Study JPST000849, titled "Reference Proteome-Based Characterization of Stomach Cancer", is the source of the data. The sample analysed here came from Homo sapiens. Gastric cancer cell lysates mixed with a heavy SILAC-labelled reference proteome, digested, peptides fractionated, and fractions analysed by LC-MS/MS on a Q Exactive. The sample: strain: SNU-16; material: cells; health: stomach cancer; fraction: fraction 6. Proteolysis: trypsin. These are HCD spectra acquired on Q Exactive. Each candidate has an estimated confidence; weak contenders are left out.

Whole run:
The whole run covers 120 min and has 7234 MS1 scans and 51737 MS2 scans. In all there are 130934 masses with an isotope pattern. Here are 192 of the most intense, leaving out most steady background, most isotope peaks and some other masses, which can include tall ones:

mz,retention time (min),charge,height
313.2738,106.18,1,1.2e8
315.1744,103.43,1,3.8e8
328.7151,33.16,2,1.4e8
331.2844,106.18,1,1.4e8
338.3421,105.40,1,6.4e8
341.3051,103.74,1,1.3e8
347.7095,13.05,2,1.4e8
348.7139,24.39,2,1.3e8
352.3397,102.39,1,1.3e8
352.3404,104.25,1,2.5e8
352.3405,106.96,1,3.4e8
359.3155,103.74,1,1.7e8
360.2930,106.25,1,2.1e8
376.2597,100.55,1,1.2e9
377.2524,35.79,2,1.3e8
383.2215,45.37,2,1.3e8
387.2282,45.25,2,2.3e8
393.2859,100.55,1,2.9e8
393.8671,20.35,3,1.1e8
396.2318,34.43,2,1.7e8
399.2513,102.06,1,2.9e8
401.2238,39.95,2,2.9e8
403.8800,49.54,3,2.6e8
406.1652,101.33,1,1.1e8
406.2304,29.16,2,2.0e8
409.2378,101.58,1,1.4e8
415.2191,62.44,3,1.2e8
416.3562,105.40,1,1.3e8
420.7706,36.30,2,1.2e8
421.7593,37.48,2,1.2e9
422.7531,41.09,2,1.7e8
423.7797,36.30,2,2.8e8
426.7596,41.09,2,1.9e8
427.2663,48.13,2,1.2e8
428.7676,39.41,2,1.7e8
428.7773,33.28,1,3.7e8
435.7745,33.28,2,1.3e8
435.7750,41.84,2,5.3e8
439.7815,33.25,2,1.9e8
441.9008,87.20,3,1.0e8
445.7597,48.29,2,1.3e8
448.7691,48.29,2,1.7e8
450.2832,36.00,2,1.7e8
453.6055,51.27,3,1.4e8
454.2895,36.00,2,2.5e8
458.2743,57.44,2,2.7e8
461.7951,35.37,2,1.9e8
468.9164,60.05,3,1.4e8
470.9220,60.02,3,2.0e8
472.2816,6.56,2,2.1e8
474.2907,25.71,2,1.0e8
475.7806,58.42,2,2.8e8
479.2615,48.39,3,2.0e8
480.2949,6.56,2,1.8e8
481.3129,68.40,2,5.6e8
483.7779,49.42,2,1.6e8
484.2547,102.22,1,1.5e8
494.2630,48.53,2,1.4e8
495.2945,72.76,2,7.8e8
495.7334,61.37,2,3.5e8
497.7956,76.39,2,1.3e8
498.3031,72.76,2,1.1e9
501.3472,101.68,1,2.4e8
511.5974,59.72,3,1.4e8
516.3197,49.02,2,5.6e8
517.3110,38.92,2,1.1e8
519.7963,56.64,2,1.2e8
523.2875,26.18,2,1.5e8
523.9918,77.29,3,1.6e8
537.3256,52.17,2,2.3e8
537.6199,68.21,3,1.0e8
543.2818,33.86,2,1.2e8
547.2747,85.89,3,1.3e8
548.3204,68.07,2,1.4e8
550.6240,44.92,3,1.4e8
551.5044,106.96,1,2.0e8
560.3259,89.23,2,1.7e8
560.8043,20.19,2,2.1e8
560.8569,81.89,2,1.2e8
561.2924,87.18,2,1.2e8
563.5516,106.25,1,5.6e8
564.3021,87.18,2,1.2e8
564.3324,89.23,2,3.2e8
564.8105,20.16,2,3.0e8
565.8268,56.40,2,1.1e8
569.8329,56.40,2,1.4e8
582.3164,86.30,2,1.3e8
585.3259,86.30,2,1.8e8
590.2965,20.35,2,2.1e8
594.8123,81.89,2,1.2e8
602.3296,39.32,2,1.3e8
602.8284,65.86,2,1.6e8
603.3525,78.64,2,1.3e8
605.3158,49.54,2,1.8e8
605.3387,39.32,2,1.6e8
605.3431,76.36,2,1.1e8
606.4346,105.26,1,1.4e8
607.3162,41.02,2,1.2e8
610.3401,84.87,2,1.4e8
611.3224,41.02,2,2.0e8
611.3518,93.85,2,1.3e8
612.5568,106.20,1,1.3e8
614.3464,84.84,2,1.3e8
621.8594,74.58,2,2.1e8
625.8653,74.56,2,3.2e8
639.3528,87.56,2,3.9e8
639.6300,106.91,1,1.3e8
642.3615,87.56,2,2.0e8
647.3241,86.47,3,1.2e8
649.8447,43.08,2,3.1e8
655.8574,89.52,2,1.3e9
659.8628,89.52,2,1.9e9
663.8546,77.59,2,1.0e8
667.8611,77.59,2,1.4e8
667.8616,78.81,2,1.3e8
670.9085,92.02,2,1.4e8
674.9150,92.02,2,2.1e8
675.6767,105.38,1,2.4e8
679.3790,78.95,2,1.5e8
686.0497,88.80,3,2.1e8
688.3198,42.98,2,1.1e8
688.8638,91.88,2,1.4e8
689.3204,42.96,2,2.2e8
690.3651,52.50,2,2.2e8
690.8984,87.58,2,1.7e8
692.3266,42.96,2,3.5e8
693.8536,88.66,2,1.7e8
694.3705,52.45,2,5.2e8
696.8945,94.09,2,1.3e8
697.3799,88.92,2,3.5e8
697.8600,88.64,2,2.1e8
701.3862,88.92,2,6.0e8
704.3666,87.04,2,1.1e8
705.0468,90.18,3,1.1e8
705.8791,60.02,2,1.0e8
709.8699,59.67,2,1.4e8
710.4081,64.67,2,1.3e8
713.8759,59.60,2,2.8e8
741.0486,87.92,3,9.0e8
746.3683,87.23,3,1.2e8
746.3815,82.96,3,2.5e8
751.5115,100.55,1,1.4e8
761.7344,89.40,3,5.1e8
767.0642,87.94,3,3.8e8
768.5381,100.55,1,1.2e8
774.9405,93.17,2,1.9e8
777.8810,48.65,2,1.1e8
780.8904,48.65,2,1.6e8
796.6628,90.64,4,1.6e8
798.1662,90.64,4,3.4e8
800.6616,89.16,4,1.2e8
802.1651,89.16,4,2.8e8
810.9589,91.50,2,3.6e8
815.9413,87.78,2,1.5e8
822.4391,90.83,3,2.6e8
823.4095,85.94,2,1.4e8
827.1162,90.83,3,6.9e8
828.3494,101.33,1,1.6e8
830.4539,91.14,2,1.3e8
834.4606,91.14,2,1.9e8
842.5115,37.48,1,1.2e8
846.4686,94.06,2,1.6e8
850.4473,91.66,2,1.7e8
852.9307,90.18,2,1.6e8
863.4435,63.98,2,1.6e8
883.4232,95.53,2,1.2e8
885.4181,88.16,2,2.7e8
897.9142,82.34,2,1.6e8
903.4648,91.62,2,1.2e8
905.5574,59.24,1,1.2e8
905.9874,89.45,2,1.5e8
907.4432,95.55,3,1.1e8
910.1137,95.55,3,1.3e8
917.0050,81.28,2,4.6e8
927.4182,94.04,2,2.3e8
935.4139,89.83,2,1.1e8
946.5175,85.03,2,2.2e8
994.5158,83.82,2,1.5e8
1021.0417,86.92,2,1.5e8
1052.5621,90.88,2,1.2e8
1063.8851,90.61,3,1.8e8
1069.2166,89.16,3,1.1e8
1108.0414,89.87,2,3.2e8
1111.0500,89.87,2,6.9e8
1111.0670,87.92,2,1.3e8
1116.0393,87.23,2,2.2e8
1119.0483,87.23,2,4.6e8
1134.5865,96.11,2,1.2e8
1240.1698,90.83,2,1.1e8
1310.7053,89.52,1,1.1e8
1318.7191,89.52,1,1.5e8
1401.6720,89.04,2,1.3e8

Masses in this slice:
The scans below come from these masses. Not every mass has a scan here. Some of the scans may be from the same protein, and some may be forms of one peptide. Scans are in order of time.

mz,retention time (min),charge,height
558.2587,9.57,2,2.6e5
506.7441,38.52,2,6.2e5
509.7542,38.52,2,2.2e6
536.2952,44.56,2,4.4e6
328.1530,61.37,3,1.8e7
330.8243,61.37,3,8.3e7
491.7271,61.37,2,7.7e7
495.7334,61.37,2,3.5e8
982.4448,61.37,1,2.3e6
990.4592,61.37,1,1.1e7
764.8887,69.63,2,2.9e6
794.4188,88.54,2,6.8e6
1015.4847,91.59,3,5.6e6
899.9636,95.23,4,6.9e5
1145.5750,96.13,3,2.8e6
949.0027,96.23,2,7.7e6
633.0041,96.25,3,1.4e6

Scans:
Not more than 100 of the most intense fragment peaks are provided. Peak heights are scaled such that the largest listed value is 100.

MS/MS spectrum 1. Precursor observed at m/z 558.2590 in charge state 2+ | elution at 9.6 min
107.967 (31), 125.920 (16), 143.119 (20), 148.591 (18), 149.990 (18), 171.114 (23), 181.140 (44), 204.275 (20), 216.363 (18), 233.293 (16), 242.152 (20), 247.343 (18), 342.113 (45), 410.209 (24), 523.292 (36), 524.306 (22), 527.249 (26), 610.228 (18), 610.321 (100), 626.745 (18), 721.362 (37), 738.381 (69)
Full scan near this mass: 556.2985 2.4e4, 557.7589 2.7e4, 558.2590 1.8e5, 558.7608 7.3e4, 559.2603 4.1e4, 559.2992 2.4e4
Best hit: ETM[+15.9949]QSLNDR[+6.0201] (0.99)
Source protein: Keratin, type I cytoskeletal 18 (KRT18, P05783) (or a close relative)
Interpreted peaks: y(1) 181.14 | y(3) 410.21 | y(4) 523.29 | y(5) 610.32 | y(6) 738.38 | y(6)-NH3 721.36

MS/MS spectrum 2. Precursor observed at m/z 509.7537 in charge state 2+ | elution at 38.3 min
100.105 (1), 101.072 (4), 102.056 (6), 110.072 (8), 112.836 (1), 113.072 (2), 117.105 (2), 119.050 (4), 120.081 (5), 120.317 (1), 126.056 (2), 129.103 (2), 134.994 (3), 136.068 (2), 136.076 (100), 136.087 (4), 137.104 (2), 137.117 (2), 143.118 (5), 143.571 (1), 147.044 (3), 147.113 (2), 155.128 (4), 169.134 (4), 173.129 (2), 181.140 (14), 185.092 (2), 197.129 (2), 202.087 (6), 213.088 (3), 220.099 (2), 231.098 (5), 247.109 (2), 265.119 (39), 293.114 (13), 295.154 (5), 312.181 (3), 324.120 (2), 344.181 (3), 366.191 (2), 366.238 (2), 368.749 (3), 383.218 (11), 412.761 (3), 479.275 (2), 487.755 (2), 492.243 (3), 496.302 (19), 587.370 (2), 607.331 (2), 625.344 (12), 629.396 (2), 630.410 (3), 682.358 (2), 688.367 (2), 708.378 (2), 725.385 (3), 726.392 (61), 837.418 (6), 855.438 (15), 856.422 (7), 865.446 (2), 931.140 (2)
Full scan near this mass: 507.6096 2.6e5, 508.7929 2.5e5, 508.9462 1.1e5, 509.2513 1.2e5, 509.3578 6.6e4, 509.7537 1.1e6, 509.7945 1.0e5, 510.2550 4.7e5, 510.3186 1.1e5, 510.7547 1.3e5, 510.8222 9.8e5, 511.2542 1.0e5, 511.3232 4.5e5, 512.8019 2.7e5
Best hit: YETELAMR[+6.0201] (0.99)
Source protein: Keratin, type I cytoskeletal 18 (KRT18, P05783) (or a close relative)
Interpreted peaks: y(1) 181.14 | y(2) 312.18 | y(3) 383.22 | y(4) 496.30 | y(5) 625.34 | y(6) 726.39 | y(7) 855.44 | b(2) 293.11 | y(2)-NH3 295.15 | y(3)-NH3 366.19 | y(4)-NH3 479.28 | y(5)-H2O 607.33 | y(6)-H2O 708.38 | y(7)-H2O 837.42 | a(2) 265.12 | internal ET-H2O 213.09 | internal ET 231.10 | internal TEL 344.18 | immonium E 102.06 | immonium Y 136.08

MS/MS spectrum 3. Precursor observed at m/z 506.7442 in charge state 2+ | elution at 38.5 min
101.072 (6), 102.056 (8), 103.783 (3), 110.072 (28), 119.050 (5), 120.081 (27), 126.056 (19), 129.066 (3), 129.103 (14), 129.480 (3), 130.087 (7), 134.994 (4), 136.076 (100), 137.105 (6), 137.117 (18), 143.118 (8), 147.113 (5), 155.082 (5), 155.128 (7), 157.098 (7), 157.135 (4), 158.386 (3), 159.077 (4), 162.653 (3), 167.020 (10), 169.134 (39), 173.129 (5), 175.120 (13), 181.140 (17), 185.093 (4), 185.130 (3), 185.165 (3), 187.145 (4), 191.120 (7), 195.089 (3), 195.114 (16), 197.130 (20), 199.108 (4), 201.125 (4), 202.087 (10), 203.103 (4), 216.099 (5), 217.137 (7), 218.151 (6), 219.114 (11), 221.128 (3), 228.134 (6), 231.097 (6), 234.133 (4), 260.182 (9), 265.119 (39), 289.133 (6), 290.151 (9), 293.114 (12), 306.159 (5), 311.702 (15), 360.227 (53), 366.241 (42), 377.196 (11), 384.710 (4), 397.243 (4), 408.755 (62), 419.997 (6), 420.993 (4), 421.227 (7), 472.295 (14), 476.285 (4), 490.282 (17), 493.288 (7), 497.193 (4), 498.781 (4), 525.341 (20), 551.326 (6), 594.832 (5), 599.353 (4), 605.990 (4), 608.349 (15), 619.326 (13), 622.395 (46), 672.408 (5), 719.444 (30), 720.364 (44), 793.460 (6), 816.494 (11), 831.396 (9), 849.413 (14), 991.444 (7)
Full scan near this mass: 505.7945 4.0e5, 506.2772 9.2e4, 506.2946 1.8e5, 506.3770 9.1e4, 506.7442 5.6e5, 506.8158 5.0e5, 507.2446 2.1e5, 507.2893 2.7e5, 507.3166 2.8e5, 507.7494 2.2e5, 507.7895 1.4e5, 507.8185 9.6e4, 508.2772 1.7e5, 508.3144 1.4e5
Against scan 2, this peptide measures about 6.02 Da lighter. The peaks in common include that scan's b(2). Moved by the same mass: that scan's y(1) to 175.12, y(2) to 306.16, y(3) to 377.20, y(4) to 490.28, y(5) to 619.33.
Best hit: YETELAMR (0.99)
Source protein: Keratin, type I cytoskeletal 18 (KRT18, P05783) (or a close relative)
Interpreted peaks: y(1) 175.12 | y(2) 306.16 | y(3) 377.20 | y(4) 490.28 | y(5) 619.33 | y(6) 720.36 | y(7) 849.41 | b(2) 293.11 | y(2)-NH3 289.13 | y(7)-H2O 831.40 | a(2) 265.12 | immonium E 102.06 | immonium Y 136.08

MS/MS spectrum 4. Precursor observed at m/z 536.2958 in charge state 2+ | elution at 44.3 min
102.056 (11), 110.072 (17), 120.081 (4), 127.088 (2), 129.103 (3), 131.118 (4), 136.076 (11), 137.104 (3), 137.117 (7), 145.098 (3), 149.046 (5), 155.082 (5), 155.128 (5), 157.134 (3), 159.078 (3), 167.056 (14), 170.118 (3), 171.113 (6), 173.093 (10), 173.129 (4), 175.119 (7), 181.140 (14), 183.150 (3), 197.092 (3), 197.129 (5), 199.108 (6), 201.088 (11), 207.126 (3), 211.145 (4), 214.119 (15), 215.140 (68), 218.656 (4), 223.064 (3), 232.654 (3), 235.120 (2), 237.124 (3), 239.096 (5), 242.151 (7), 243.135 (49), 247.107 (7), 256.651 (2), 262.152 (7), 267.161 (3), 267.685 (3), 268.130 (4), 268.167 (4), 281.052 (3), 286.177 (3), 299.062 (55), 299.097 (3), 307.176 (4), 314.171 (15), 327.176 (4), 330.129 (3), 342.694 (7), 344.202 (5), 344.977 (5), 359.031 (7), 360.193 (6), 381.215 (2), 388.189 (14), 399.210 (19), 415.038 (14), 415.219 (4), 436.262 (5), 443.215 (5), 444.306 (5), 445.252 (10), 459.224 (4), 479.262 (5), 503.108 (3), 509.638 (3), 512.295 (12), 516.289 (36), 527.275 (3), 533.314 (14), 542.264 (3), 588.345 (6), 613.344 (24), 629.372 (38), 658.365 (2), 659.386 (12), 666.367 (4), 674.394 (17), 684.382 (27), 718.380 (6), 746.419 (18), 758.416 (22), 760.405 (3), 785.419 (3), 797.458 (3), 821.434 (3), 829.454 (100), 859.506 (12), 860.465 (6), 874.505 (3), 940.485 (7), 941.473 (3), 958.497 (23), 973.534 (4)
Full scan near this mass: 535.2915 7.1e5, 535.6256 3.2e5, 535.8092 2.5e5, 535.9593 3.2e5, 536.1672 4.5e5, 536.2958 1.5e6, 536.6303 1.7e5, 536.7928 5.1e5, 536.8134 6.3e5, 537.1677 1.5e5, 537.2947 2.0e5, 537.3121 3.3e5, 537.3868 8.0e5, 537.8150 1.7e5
Best hit: LEAEIATYR[+6.0201] (0.99)
Source protein: Keratin, type I cytoskeletal 18 (KRT18, P05783) (or a close relative)
Interpreted peaks: y(1) 181.14 | y(2) 344.20 | y(3) 445.25 | y(4) 516.29 | y(5) 629.37 | y(6) 758.42 | y(7) 829.45 | y(8) 958.50 | b(2) 243.14 | b(3) 314.17 | b(4) 443.22 | y(2)-NH3 327.18 | y(8)-H2O 940.49 | y(8)-NH3 941.47 | a(2) 215.14 | a(3) 286.18 | a(4) 415.22 | internal AT-CO 145.10 | internal AT-H2O 155.08 | internal AT 173.09 | internal EA 201.09 | internal EAE 330.13 | immonium E 102.06 | immonium Y 136.08

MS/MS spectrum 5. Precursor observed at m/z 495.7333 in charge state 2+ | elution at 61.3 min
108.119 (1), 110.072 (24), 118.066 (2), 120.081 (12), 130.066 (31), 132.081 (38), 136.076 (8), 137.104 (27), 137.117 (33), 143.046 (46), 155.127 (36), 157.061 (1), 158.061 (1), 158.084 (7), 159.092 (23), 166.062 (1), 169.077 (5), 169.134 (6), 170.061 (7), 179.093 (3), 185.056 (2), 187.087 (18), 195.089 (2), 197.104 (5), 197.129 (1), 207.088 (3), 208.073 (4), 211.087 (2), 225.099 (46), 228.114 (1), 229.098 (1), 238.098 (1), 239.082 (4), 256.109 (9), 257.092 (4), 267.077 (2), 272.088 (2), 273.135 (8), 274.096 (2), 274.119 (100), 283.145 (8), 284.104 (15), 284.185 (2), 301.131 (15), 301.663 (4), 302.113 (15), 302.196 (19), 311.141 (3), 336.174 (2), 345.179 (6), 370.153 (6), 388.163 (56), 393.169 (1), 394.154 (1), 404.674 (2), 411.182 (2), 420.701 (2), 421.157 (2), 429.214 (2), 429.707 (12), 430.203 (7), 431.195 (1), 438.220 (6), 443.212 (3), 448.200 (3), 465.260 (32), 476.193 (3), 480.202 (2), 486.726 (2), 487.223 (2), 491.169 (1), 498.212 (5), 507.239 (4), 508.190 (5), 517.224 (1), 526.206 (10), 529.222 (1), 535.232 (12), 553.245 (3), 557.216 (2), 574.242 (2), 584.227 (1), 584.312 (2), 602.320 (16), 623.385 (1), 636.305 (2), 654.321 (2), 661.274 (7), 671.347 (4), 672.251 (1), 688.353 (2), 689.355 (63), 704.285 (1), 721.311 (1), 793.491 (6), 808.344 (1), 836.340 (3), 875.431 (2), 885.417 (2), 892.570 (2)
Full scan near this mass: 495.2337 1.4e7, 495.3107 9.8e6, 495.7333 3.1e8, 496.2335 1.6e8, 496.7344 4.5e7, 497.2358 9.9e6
Best hit: DWSHYFK[+8.0142] (0.99)
Source protein: Keratin, type I cytoskeletal 18 (KRT18, P05783) (or a close relative)
Interpreted peaks: y(1) 155.13 | y(2) 302.20 | y(3) 465.26 | y(4) 602.32 | y(4) 2+ 301.66 | y(5) 689.36 | y(5) 2+ 345.18 | y(6) 875.43 | y(6) 2+ 438.22 | b(2) 302.11 | b(4) 526.21 | b(6) 836.34 | y(1)-H2O 137.12 | y(2)-H2O 284.19 | y(4)-H2O 584.31 | y(5)-H2O 671.35 | y(5)-H2O 2+ 336.17 | y(6)-H2O 2+ 429.21 | y(6)-NH3 2+ 429.71 | b(2)-H2O 284.10 | b(4)-H2O 508.19 | a(2) 274.12 | a(4) 498.21 | a(6) 808.34 | precursor-H2O 2+ 486.73 | precursor-NH3 2+ 487.22 | internal SH-CO 197.10 | internal SH-H2O 207.09 | internal SH 225.10 | internal HY-CO 273.14 | internal YF-CO 283.15 | internal HY 301.13 | internal YF 311.14 | internal SHY-H2O 370.15 | internal SHY 388.16 | internal HYF 448.20 | internal SHYF 535.23 | internal WSHY 574.24 | immonium H 110.07 | immonium F 120.08 | immonium Y 136.08 | immonium W 159.09

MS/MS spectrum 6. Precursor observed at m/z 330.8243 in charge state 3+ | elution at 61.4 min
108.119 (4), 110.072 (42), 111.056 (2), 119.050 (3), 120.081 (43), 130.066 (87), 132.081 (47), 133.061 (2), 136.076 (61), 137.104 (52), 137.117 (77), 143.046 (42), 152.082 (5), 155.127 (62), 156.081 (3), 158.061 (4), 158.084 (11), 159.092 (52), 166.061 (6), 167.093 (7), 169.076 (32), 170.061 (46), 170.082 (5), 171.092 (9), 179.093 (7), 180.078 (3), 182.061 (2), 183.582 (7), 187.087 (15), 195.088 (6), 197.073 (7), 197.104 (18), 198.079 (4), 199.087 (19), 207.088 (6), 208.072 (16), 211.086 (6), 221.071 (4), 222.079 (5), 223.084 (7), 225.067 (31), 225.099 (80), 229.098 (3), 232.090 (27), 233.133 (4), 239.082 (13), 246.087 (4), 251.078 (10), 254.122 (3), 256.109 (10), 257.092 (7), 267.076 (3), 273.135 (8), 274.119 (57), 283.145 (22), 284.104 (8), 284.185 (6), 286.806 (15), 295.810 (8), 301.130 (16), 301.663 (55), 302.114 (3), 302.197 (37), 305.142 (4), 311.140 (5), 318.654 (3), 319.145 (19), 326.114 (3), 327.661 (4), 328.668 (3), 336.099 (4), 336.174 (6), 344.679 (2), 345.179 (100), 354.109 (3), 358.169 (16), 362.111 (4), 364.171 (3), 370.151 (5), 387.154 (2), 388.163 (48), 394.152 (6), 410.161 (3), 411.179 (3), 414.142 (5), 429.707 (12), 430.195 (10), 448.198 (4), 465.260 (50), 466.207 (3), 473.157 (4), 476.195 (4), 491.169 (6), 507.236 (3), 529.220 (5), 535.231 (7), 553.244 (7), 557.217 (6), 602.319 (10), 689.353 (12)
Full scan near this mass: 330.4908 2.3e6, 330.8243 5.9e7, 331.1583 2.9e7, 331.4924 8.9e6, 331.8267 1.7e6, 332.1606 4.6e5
The same neutral mass as scan 5, in a different charge state and at about the same time. The peaks in common include that scan's b(2), y(1), y(2), y(3), y(4), y(4) 2+, y(5) and y(5) 2+.
Best hit: DWSHYFK[+8.0142] (0.98)
Source protein: Keratin, type I cytoskeletal 18 (KRT18, P05783) (or a close relative)
Interpreted peaks: y(1) 155.13 | y(2) 302.20 | y(3) 465.26 | y(3) 2+ 233.13 | y(4) 602.32 | y(4) 2+ 301.66 | y(5) 689.35 | y(5) 2+ 345.18 | b(2) 302.11 | y(1)-H2O 137.12 | y(2)-H2O 284.19 | y(5)-H2O 2+ 336.17 | y(6)-NH3 2+ 429.71 | b(2)-H2O 284.10 | a(2) 274.12 | internal SHY-H2O 370.15 | internal SHY 388.16 | internal WSH 411.18 | internal HYF 448.20 | internal SHYF 535.23 | immonium H 110.07 | immonium F 120.08 | immonium Y 136.08 | immonium W 159.09

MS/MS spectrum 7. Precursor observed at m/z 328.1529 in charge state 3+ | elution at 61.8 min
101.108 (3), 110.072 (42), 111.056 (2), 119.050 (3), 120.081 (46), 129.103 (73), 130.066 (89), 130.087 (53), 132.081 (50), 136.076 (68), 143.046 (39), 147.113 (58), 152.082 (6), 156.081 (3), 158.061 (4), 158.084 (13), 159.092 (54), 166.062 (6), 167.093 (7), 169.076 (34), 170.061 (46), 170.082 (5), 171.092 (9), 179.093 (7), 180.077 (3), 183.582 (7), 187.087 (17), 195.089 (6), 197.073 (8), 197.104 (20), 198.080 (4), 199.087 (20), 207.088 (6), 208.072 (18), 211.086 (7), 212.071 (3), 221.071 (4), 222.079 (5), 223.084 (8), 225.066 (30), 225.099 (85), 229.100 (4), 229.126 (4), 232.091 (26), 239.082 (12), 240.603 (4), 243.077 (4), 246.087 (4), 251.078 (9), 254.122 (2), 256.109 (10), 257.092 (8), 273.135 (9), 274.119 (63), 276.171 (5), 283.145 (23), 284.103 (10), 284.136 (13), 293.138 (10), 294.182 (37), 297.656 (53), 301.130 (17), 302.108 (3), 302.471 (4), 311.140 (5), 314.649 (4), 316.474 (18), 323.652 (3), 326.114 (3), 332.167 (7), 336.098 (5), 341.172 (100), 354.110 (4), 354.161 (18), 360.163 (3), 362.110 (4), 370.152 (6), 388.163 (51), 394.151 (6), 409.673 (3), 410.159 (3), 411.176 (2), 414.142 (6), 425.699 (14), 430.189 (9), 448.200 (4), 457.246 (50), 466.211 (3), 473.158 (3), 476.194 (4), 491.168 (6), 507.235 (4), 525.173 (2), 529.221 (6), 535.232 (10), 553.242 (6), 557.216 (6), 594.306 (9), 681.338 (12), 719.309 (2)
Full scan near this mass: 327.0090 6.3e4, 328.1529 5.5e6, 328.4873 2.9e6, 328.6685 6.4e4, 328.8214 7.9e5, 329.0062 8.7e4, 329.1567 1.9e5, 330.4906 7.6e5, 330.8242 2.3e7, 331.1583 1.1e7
Relative to scan 6, the neutral mass is about 8.01 Da lighter. Moved by the same mass, divided by the ion's charge: scan 6's y(1) to 147.11, y(2) to 294.18, y(3) to 457.25, y(3) 2+ to 229.13, y(4) to 594.31.
Best hit: DWSHYFK (0.99)
Source protein: Keratin, type I cytoskeletal 18 (KRT18, P05783) (or a close relative)
Interpreted peaks: y(1) 147.11 | y(2) 294.18 | y(3) 457.25 | y(3) 2+ 229.13 | y(4) 594.31 | y(4) 2+ 297.66 | y(5) 681.34 | y(5) 2+ 341.17 | y(1)-H2O 129.10 | y(1)-NH3 130.09 | y(2)-H2O 276.17 | y(5)-H2O 2+ 332.17 | y(6)-NH3 2+ 425.70 | b(2)-H2O 284.10 | a(2) 274.12 | internal SH-CO 197.10 | internal SH-H2O 207.09 | internal SH 225.10 | internal HY-CO 273.14 | internal YF-CO 283.15 | internal HY 301.13 | internal YF 311.14 | internal SHY-H2O 370.15 | internal SHY 388.16 | internal WSH 411.18 | internal HYF 448.20 | internal SHYF 535.23 | immonium K 101.11 | immonium H 110.07 | immonium F 120.08 | immonium Y 136.08 | immonium W 159.09

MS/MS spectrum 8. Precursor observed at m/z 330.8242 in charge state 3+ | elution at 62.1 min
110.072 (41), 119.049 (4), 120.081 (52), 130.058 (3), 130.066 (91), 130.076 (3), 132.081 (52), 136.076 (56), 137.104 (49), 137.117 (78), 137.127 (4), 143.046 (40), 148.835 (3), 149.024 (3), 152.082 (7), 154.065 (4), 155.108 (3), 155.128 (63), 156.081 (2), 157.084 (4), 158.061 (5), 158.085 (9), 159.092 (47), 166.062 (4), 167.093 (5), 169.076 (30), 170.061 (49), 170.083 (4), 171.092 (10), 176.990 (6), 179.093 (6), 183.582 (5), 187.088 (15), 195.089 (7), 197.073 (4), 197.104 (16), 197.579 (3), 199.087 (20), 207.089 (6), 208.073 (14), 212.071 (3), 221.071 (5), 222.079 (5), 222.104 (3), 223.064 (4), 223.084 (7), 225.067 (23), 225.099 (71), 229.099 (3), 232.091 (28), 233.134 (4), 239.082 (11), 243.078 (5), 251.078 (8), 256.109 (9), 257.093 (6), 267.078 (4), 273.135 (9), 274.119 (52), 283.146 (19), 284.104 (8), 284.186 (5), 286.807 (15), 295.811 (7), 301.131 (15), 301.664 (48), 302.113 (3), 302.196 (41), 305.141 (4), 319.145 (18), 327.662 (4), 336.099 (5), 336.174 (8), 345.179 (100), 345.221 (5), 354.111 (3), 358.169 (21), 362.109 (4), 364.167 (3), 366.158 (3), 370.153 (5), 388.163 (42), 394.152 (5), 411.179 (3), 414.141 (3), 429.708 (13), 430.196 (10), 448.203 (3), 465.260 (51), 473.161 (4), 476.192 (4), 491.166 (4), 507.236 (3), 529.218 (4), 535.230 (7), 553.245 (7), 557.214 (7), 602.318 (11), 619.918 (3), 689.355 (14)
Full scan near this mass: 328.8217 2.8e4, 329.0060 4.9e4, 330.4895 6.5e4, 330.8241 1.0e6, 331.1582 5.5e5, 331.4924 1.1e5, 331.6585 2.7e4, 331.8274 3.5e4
The same precursor as scan 6. Recurring here: scan 6's y(1), y(2), y(3), y(3) 2+, y(4), y(4) 2+, y(5) and y(5) 2+.
Best hit: DWSHYFK[+8.0142] (0.98)
Source protein: Keratin, type I cytoskeletal 18 (KRT18, P05783) (or a close relative)
Interpreted peaks: y(1) 155.13 | y(2) 302.20 | y(3) 465.26 | y(3) 2+ 233.13 | y(4) 602.32 | y(4) 2+ 301.66 | y(5) 689.36 | y(5) 2+ 345.18 | b(2) 302.11 | y(1)-H2O 137.12 | y(2)-H2O 284.19 | y(5)-H2O 2+ 336.17 | y(6)-NH3 2+ 429.71 | b(2)-H2O 284.10 | a(2) 274.12 | internal SHY-H2O 370.15 | internal SHY 388.16 | internal WSH 411.18 | internal HYF 448.20 | internal SHYF 535.23 | immonium H 110.07 | immonium F 120.08 | immonium Y 136.08 | immonium W 159.09

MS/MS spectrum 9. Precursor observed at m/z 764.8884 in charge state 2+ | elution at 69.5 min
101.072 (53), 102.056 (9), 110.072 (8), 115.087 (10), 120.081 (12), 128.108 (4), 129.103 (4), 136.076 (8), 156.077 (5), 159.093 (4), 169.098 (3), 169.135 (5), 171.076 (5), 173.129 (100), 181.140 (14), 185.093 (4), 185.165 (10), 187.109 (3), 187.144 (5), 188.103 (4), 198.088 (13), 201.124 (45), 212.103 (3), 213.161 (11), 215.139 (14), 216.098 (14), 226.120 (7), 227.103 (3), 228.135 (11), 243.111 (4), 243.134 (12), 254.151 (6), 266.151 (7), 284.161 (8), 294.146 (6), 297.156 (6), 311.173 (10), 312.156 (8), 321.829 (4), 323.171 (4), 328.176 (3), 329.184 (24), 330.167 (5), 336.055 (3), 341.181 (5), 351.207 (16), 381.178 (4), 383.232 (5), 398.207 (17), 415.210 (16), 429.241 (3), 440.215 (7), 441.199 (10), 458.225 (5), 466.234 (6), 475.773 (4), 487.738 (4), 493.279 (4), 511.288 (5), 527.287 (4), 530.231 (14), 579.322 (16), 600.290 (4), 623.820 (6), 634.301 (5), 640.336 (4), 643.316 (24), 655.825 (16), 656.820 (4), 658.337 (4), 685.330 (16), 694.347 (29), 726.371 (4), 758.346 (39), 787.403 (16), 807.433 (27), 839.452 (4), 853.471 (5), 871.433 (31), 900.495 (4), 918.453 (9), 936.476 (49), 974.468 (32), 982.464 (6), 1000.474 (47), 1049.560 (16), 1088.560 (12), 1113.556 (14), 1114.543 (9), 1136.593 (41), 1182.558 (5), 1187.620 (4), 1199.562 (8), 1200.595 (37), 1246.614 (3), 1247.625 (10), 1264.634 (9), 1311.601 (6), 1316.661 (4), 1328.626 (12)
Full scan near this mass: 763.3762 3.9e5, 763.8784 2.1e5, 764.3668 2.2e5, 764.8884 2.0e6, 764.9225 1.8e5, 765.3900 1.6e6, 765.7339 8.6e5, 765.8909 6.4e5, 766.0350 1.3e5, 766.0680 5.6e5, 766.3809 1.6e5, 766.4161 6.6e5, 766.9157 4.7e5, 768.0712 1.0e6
Best hit: TVQSLEIDLDSM[+15.9949]R[+6.0201] (0.99)
Source protein: Keratin, type I cytoskeletal 18 (KRT18, P05783) (or a close relative)
Interpreted peaks: y(1) 181.14 | y(2) 328.18 | y(3) 415.21 | y(4) 530.23 | y(5) 643.32 | y(6) 758.35 | y(7) 871.43 | y(8) 1000.47 | y(9) 1113.56 | y(10) 1200.60 | y(11) 1328.63 | b(2) 201.12 | b(3) 329.18 | b(6) 658.34 | y(3)-CH4SO 351.21 | y(4)-CH4SO 466.23 | y(5)-CH4SO 579.32 | y(6)-CH4SO 694.35 | y(7)-CH4SO 807.43 | y(8)-CH4SO 936.48 | y(8)-H2O 982.46 | y(9)-CH4SO 1049.56 | y(10)-CH4SO 1136.59 | y(10)-H2O 1182.56 | y(11)-NH3 1311.60 | y(11)-H2O 2+ 655.83 | b(3)-H2O 311.17 | b(3)-NH3 312.16 | b(4)-H2O 398.21 | b(5)-H2O 511.29 | b(6)-H2O 640.34 | a(2) 173.13 | internal QS-CO 188.10 | internal QS-H2O 198.09 | internal LE-CO 215.14 | internal QS 216.10 | internal VQ 228.14 | internal LE 243.13 | internal SLE 330.17 | internal QSLE 458.23 | immonium Q 101.07 | immonium E 102.06

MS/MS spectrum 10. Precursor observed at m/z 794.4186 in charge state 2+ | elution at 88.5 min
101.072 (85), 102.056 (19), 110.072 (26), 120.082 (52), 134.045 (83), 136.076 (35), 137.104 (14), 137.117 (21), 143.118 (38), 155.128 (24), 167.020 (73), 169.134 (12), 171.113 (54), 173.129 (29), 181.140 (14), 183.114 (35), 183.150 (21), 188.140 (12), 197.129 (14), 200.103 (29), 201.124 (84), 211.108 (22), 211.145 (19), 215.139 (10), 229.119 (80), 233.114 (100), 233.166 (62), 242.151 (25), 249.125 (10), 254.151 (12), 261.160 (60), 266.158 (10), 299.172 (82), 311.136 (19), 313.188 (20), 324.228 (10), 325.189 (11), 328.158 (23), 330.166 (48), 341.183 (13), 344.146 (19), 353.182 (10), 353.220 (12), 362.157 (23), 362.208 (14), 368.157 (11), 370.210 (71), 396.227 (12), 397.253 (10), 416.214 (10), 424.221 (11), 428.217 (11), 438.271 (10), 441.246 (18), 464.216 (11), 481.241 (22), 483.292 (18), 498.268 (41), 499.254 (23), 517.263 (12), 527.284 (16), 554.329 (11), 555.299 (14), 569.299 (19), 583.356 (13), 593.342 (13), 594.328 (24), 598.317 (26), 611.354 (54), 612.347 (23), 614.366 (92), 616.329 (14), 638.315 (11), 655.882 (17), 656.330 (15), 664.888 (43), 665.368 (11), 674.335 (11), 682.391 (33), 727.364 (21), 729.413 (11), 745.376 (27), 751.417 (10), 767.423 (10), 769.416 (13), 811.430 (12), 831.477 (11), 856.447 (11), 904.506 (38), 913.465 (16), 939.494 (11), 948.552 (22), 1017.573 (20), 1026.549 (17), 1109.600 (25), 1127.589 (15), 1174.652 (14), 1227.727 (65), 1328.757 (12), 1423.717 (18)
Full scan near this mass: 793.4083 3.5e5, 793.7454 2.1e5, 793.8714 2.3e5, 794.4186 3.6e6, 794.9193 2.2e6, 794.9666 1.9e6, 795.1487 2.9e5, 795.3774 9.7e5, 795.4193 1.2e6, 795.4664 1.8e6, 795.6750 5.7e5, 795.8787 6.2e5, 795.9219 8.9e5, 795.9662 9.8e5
Best hit: GLQAQIASSGLTVEVD (0.99)
Source protein: Keratin, type I cytoskeletal 18 (KRT18, P05783) (or a close relative)
Interpreted peaks: y(1) 134.05 | y(2) 233.11 | y(3) 362.16 | b(2) 171.11 | b(3) 299.17 | b(4) 370.21 | b(5) 498.27 | b(6) 611.35 | b(7) 682.39 | b(8) 769.42 | b(9) 856.45 | b(10) 913.47 | b(11) 1026.55 | y(3)-H2O 344.15 | b(4)-NH3 353.18 | b(5)-NH3 481.24 | b(6)-H2O 593.34 | b(6)-NH3 594.33 | b(7)-NH3 665.37 | b(8)-H2O 751.42 | b(12)-H2O 1109.60 | a(2) 143.12 | a(6) 583.36 | internal LQA 313.19 | internal TVE 330.17 | internal LQAQ 441.25 | immonium Q 101.07 | immonium E 102.06

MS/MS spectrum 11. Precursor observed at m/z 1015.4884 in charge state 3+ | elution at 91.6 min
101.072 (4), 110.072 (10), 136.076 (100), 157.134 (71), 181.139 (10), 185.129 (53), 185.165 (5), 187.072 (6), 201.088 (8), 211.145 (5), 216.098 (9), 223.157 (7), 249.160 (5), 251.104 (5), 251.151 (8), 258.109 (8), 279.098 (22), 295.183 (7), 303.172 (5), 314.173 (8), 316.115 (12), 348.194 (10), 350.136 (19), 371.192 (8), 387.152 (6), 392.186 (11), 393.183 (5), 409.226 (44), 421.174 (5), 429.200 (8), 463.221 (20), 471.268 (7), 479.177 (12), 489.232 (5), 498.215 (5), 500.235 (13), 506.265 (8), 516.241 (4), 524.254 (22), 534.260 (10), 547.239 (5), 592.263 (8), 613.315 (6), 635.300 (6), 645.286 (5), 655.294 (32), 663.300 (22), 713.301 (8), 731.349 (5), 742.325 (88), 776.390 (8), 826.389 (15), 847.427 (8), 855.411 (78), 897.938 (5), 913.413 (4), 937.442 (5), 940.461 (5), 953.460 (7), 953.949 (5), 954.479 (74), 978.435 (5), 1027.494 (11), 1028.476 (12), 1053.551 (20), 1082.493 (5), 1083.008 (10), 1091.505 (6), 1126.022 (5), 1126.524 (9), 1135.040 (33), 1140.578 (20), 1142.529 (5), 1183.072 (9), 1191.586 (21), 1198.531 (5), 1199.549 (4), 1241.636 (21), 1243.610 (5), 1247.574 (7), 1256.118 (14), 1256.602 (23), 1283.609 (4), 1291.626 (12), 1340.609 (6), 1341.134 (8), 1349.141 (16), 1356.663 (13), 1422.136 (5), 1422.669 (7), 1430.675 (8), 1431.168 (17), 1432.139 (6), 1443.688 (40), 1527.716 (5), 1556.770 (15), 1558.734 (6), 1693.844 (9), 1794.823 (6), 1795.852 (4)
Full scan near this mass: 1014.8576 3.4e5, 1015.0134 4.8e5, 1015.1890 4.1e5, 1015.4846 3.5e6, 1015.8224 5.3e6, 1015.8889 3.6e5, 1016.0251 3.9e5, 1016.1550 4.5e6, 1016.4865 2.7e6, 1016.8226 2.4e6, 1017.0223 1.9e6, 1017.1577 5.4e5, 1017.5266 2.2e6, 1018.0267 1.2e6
Best hit: ALYDAELSQMQTHISDTSVVLSMDNNR[+6.0201] (0.99)
Source protein: Keratin, type II cytoskeletal 6A (KRT6A, P02538) (or a close relative), a common contaminant
Interpreted peaks: y(1) 181.14 | y(2) 295.18 | y(3) 409.23 | y(4) 524.25 | y(5) 655.29 | y(6) 742.33 | y(7) 855.41 | y(8) 954.48 | y(9) 1053.55 | y(10) 1140.58 | y(11) 1241.64 | y(12) 1356.66 | y(13) 1443.69 | y(14) 1556.77 | y(15) 1693.84 | y(15) 2+ 847.43 | y(16) 2+ 897.94 | y(18) 2+ 1027.49 | y(20) 2+ 1135.04 | y(21) 2+ 1191.59 | y(22) 2+ 1256.12 | y(23) 2+ 1291.63 | y(24) 2+ 1349.14 | y(25) 2+ 1430.68 | b(2) 185.13 | b(3) 348.19 | b(4) 463.22 | b(5) 534.26 | b(6) 663.30 | b(7) 776.39 | y(8)-NH3 937.44 | y(17)-NH3 2+ 953.46 | y(19)-NH3 2+ 1083.01 | y(20)-H2O 2+ 1126.02 | y(20)-NH3 2+ 1126.52 | y(21)-NH3 2+ 1183.07 | y(22)-NH3 2+ 1247.57 | y(24)-NH3 2+ 1340.61 | y(25)-NH3 2+ 1422.14 | b(5)-H2O 516.24 | b(6)-H2O 645.29 | a(2) 157.13 | a(5) 506.27 | internal DA 187.07 | internal AE 201.09 | internal SQ 216.10 | internal HI-CO 223.16 | internal YD-CO 251.10 | internal HI 251.15 | internal YD 279.10 | internal AEL 314.17 | internal DAE 316.12 | internal YDA 350.14 | internal LYD 392.19 | internal DAEL 429.20 | internal YDAE 479.18 | internal MQTH 498.22 | immonium Q 101.07 | immonium H 110.07 | immonium Y 136.08 | y(25) 2+ isotope 1431.17

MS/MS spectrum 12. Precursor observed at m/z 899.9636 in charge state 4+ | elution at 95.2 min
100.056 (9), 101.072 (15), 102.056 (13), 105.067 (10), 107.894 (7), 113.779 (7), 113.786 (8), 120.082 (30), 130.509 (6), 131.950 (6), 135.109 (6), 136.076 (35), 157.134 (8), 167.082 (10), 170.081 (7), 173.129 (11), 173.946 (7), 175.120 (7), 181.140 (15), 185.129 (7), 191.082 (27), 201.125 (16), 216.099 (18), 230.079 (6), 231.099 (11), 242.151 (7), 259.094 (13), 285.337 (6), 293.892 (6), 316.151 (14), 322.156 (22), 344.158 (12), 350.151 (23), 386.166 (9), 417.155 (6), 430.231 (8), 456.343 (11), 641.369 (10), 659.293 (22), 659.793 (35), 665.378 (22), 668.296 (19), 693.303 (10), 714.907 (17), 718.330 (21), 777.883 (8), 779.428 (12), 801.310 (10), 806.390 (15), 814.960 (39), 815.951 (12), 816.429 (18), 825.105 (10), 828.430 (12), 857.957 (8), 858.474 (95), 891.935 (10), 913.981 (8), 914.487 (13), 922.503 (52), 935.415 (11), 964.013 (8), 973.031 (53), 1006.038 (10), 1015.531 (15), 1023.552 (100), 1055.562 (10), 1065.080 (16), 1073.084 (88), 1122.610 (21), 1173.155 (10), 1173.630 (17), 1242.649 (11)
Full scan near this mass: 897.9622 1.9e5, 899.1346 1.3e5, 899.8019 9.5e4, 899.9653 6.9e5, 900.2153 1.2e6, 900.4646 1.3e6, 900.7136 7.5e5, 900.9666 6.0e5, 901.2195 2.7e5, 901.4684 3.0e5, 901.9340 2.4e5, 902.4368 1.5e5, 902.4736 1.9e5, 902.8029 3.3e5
Best hit: YWSQQIEESTTVVTTQSAEVGAAETTLTELR[+6.0201]R[+6.0201] (0.99)
Source protein: Keratin, type I cytoskeletal 18 (KRT18, P05783) (or a close relative)
Interpreted peaks: y(1) 181.14 | y(3) 456.34 | y(12) 2+ 665.38 | y(13) 2+ 714.91 | y(14) 2+ 779.43 | y(15) 2+ 814.96 | y(16) 2+ 858.47 | y(17) 2+ 922.50 | y(18) 2+ 973.03 | y(19) 2+ 1023.55 | y(20) 2+ 1073.08 | y(21) 2+ 1122.61 | y(22) 2+ 1173.16 | b(2) 350.15 | b(5) 693.30 | b(6) 806.39 | b(7) 935.42 | y(17)-NH3 2+ 913.98 | y(18)-H2O 2+ 964.01 | a(2) 322.16 | internal TV-CO 173.13 | internal TV 201.13 | internal SQ 216.10 | internal ET 231.10 | internal QI 242.15 | internal EE 259.09 | internal SQQ 344.16 | internal VTTQ 430.23 | immonium Q 101.07 | immonium E 102.06 | immonium Y 136.08 | y(17)-NH3 2+ isotope 914.49

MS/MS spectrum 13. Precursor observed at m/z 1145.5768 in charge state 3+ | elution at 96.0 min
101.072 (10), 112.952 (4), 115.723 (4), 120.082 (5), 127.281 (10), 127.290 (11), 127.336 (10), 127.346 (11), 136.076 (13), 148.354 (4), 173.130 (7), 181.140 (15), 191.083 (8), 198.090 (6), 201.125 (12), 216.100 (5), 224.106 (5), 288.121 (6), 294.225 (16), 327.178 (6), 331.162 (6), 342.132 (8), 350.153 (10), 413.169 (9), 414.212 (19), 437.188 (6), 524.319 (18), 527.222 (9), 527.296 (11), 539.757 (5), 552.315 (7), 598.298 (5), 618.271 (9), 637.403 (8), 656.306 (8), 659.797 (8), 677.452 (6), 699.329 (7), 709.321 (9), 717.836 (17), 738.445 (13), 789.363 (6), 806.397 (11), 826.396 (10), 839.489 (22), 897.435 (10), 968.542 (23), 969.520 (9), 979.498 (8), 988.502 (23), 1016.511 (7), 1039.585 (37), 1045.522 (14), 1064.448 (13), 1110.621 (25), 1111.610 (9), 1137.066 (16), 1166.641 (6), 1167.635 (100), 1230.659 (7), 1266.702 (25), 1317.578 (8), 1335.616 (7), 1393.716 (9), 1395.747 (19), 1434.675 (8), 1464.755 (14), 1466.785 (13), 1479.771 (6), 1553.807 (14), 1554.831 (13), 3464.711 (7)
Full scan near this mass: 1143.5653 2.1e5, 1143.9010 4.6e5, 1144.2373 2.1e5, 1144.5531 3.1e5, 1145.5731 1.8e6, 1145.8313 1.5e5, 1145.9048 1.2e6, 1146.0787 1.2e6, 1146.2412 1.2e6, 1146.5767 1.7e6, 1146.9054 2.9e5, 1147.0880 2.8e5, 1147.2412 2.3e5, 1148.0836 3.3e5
Relative to scan 12, the neutral mass is about 162.12 Da lighter. Shared peaks include that scan's b(2), b(6) and y(1). Moved by the same mass: scan 12's y(3) to 294.23 (y(2) here).
Best hit: YWSQQIEESTTVVTTQSAEVGAAETTLTELR[+6.0201] (0.99)
Source protein: Keratin, type I cytoskeletal 18 (KRT18, P05783) (or a close relative)
Interpreted peaks: y(1) 181.14 | y(2) 294.23 | y(4) 524.32 | y(5) 637.40 | y(6) 738.45 | y(7) 839.49 | y(8) 968.54 | y(9) 1039.59 | y(10) 1110.62 | y(11) 1167.64 | y(12) 1266.70 | y(13) 1395.75 | y(14) 1466.79 | y(15) 1553.81 | b(2) 350.15 | b(3) 437.19 | b(6) 806.40 | b(6)-NH3 789.36 | b(11)-H2O 1335.62 | b(12)-H2O 1434.68 | internal TV-CO 173.13 | internal SQ-H2O 198.09 | internal TV 201.13 | internal SQ 216.10 | internal SAE 288.12 | internal TTQ 331.16 | immonium Q 101.07 | immonium Y 136.08

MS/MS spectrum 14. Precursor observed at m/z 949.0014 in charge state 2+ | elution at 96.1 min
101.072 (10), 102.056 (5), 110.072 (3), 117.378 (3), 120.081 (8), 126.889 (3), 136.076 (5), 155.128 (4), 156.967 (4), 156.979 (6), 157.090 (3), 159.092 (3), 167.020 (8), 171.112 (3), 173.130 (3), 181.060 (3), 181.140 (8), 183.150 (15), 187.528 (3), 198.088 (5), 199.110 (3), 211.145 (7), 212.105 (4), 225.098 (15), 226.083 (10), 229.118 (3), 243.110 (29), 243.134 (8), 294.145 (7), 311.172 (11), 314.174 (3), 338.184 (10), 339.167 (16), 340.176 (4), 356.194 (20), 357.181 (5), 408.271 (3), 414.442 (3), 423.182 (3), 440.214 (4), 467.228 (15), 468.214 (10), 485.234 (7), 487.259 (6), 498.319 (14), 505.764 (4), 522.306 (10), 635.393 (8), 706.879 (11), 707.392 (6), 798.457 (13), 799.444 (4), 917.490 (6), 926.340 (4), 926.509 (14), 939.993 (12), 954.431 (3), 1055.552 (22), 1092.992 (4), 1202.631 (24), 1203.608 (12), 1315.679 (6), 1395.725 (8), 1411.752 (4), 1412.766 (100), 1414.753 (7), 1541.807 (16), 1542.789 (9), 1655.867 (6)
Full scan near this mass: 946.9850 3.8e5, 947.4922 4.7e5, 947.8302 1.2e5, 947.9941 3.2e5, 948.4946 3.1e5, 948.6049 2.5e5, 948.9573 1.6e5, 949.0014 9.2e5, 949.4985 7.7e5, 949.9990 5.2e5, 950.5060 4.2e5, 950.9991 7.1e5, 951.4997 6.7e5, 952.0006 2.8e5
Best hit: QNLEPLFEQYINNLR[+6.0201] (0.99)
Source protein: Keratin, type II cytoskeletal 6A (KRT6A, P02538) (or a close relative), a common contaminant
Interpreted peaks: y(1) 181.14 | y(3) 408.27 | y(4) 522.31 | y(5) 635.39 | y(6) 798.46 | y(7) 926.51 | y(8) 1055.55 | y(9) 1202.63 | y(11) 1412.77 | y(11) 2+ 706.88 | y(12) 1541.81 | b(2) 243.11 | b(3) 356.19 | b(4) 485.23 | y(11)-NH3 1395.73 | b(2)-H2O 225.10 | b(2)-NH3 226.08 | b(3)-H2O 338.18 | b(3)-NH3 339.17 | b(4)-H2O 467.23 | b(4)-NH3 468.21 | a(1) 101.07 | precursor-H2O 2+ 939.99 | internal PL-CO 183.15 | internal PL 211.15 | internal LE 243.13 | internal EPLF 487.26 | immonium E 102.06 | immonium F 120.08 | immonium Y 136.08

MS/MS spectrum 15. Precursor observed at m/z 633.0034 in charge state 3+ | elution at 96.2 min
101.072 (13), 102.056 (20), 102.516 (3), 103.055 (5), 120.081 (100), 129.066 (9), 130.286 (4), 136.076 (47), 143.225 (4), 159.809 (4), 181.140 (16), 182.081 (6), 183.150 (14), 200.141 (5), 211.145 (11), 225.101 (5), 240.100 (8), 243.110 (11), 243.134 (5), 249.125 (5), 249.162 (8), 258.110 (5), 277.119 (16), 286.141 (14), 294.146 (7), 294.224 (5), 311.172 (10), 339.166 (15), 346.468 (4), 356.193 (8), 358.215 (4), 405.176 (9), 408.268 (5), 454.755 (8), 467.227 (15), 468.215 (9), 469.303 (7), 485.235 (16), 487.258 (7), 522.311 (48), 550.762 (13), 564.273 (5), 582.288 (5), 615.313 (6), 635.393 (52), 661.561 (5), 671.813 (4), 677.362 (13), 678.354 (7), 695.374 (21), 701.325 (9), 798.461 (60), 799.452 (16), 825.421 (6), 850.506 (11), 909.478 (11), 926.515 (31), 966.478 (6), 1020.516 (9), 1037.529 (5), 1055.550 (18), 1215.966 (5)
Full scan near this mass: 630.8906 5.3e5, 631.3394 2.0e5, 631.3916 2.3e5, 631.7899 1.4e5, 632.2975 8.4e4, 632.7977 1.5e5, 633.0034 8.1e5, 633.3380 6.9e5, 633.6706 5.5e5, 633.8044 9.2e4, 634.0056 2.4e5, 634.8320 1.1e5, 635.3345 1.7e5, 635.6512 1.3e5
Same neutral mass as scan 14, in a different charge state and at about the same time. Recurring here: scan 14's b(4), y(1), y(3), y(4), y(5), y(6), y(7) and y(8).
Best hit: QNLEPLFEQYINNLR[+6.0201] (0.99)
Source protein: Keratin, type II cytoskeletal 6A (KRT6A, P02538) (or a close relative), a common contaminant
Interpreted peaks: y(1) 181.14 | y(2) 294.22 | y(3) 408.27 | y(4) 522.31 | y(5) 635.39 | y(6) 798.46 | y(7) 926.52 | y(8) 1055.55 | b(2) 243.11 | b(3) 356.19 | b(4) 485.24 | b(5) 582.29 | b(6) 695.37 | y(7)-NH3 909.48 | b(2)-H2O 225.10 | b(3)-NH3 339.17 | b(4)-H2O 467.23 | b(4)-NH3 468.22 | b(5)-H2O 564.27 | b(6)-H2O 677.36 | b(6)-NH3 678.35 | b(7)-NH3 825.42 | a(1) 101.07 | internal PL-CO 183.15 | internal PL 211.15 | internal EQ-H2O 240.10 | internal LE 243.13 | internal FE-CO 249.13 | internal EQ 258.11 | internal FE 277.12 | internal PLF 358.22 | internal FEQ 405.18 | internal EPLF 487.26 | internal PLFEQ 615.31 | immonium E 102.06 | immonium F 120.08 | immonium Y 136.08

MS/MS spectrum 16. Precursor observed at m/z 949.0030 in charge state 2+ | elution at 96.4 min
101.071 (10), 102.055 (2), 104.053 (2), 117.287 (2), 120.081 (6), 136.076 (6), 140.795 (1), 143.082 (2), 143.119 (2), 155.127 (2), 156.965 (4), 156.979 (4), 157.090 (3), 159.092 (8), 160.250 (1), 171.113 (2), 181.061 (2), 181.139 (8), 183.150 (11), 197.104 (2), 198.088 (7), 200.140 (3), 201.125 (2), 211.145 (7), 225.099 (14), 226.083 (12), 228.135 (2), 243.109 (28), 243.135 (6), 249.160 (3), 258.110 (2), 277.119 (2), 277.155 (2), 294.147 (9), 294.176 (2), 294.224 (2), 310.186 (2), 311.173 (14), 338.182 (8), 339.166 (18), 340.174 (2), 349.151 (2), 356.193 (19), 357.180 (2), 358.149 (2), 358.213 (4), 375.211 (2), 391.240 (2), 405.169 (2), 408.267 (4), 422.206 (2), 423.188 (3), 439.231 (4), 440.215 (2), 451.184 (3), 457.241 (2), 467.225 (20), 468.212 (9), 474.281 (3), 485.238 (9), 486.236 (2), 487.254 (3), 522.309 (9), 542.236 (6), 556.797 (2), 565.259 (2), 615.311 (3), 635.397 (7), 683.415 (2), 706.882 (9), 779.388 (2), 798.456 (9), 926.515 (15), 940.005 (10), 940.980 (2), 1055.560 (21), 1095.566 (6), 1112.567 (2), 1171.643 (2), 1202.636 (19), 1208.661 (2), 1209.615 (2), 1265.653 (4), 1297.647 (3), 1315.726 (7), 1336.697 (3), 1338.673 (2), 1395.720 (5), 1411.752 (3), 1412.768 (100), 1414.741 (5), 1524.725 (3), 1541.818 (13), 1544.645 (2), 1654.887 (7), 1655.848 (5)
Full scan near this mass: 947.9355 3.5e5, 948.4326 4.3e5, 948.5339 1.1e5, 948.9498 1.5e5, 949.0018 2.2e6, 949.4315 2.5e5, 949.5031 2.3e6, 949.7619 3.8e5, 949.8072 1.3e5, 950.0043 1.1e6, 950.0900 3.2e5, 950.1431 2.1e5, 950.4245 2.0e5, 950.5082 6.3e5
Same neutral mass as scan 15, at another charge and at about the same time. The peaks in common include that scan's y(1), y(2), y(3), y(4), y(5), y(6), y(7) and y(8).
Best hit: QNLEPLFEQYINNLR[+6.0201] (0.99)
Source protein: Keratin, type II cytoskeletal 6A (KRT6A, P02538) (or a close relative), a common contaminant
Interpreted peaks: y(1) 181.14 | y(2) 294.22 | y(3) 408.27 | y(4) 522.31 | y(5) 635.40 | y(6) 798.46 | y(7) 926.52 | y(8) 1055.56 | y(9) 1202.64 | y(10) 1315.73 | y(11) 1412.77 | y(11) 2+ 706.88 | y(12) 1541.82 | y(13) 1654.89 | b(2) 243.11 | b(3) 356.19 | b(4) 485.24 | y(3)-NH3 391.24 | y(11)-NH3 1395.72 | b(2)-H2O 225.10 | b(2)-NH3 226.08 | b(3)-H2O 338.18 | b(3)-NH3 339.17 | b(4)-H2O 467.23 | b(4)-NH3 468.21 | b(5)-NH3 565.26 | a(1) 101.07 | a(4) 457.24 | precursor-H2O 2+ 940.01 | internal PL-CO 183.15 | internal NL-CO 200.14 | internal PL 211.15 | internal NL 228.14 | internal LE 243.14 | internal YI-CO 249.16 | internal EQ 258.11 | internal FE 277.12 | internal YI 277.16 | internal NLE 357.18 | internal PLF 358.21 | internal EPLF 487.25 | internal PLFEQ 615.31 | immonium E 102.06 | immonium F 120.08 | immonium Y 136.08

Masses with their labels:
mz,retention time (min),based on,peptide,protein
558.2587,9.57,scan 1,ETM[+15.9949]QSLNDR[+6.0201],KRT18 (or a close relative)
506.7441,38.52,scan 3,YETELAMR,KRT18 (or a close relative)
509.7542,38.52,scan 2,YETELAMR[+6.0201],KRT18 (or a close relative)
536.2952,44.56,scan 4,LEAEIATYR[+6.0201],KRT18 (or a close relative)
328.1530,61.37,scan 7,DWSHYFK,KRT18 (or a close relative)
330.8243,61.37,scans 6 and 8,DWSHYFK[+8.0142],KRT18 (or a close relative)
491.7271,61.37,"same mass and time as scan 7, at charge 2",DWSHYFK,KRT18 (or a close relative)
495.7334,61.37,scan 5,DWSHYFK[+8.0142],KRT18 (or a close relative)
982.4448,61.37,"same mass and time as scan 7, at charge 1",DWSHYFK,KRT18 (or a close relative)
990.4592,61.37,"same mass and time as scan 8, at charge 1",DWSHYFK[+8.0142],KRT18 (or a close relative)
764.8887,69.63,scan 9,TVQSLEIDLDSM[+15.9949]R[+6.0201],KRT18 (or a close relative)
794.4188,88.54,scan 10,GLQAQIASSGLTVEVD,KRT18 (or a close relative)
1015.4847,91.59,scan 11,ALYDAELSQMQTHISDTSVVLSMDNNR[+6.0201],"KRT6A (or a close relative), a contaminant"
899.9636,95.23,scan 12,YWSQQIEESTTVVTTQSAEVGAAETTLTELR[+6.0201]R[+6.0201],KRT18 (or a close relative)
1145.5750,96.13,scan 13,YWSQQIEESTTVVTTQSAEVGAAETTLTELR[+6.0201],KRT18 (or a close relative)
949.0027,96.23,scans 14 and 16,QNLEPLFEQYINNLR[+6.0201],"KRT6A (or a close relative), a contaminant"
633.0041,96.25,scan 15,QNLEPLFEQYINNLR[+6.0201],"KRT6A (or a close relative), a contaminant"

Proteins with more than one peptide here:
- Scans 1, 2, 3, 4, 5, 6, 7, 8, 9, 10, 12 and 13: 8 peptides of Keratin, type I cytoskeletal 18 (KRT18, P05783). These scans cover residues 82-90, 125-131, 168-175, 223-238, 270-314 and 373-381 of its 430 residues. 1 of the peptides could also come from a close relative.
- Scans 11, 14, 15 and 16: 2 peptides of Keratin, type II cytoskeletal 6A (KRT6A, P02538), a common contaminant. These scans cover residues 208-222 and 300-326 of its 564 residues. Each could also come from a close relative.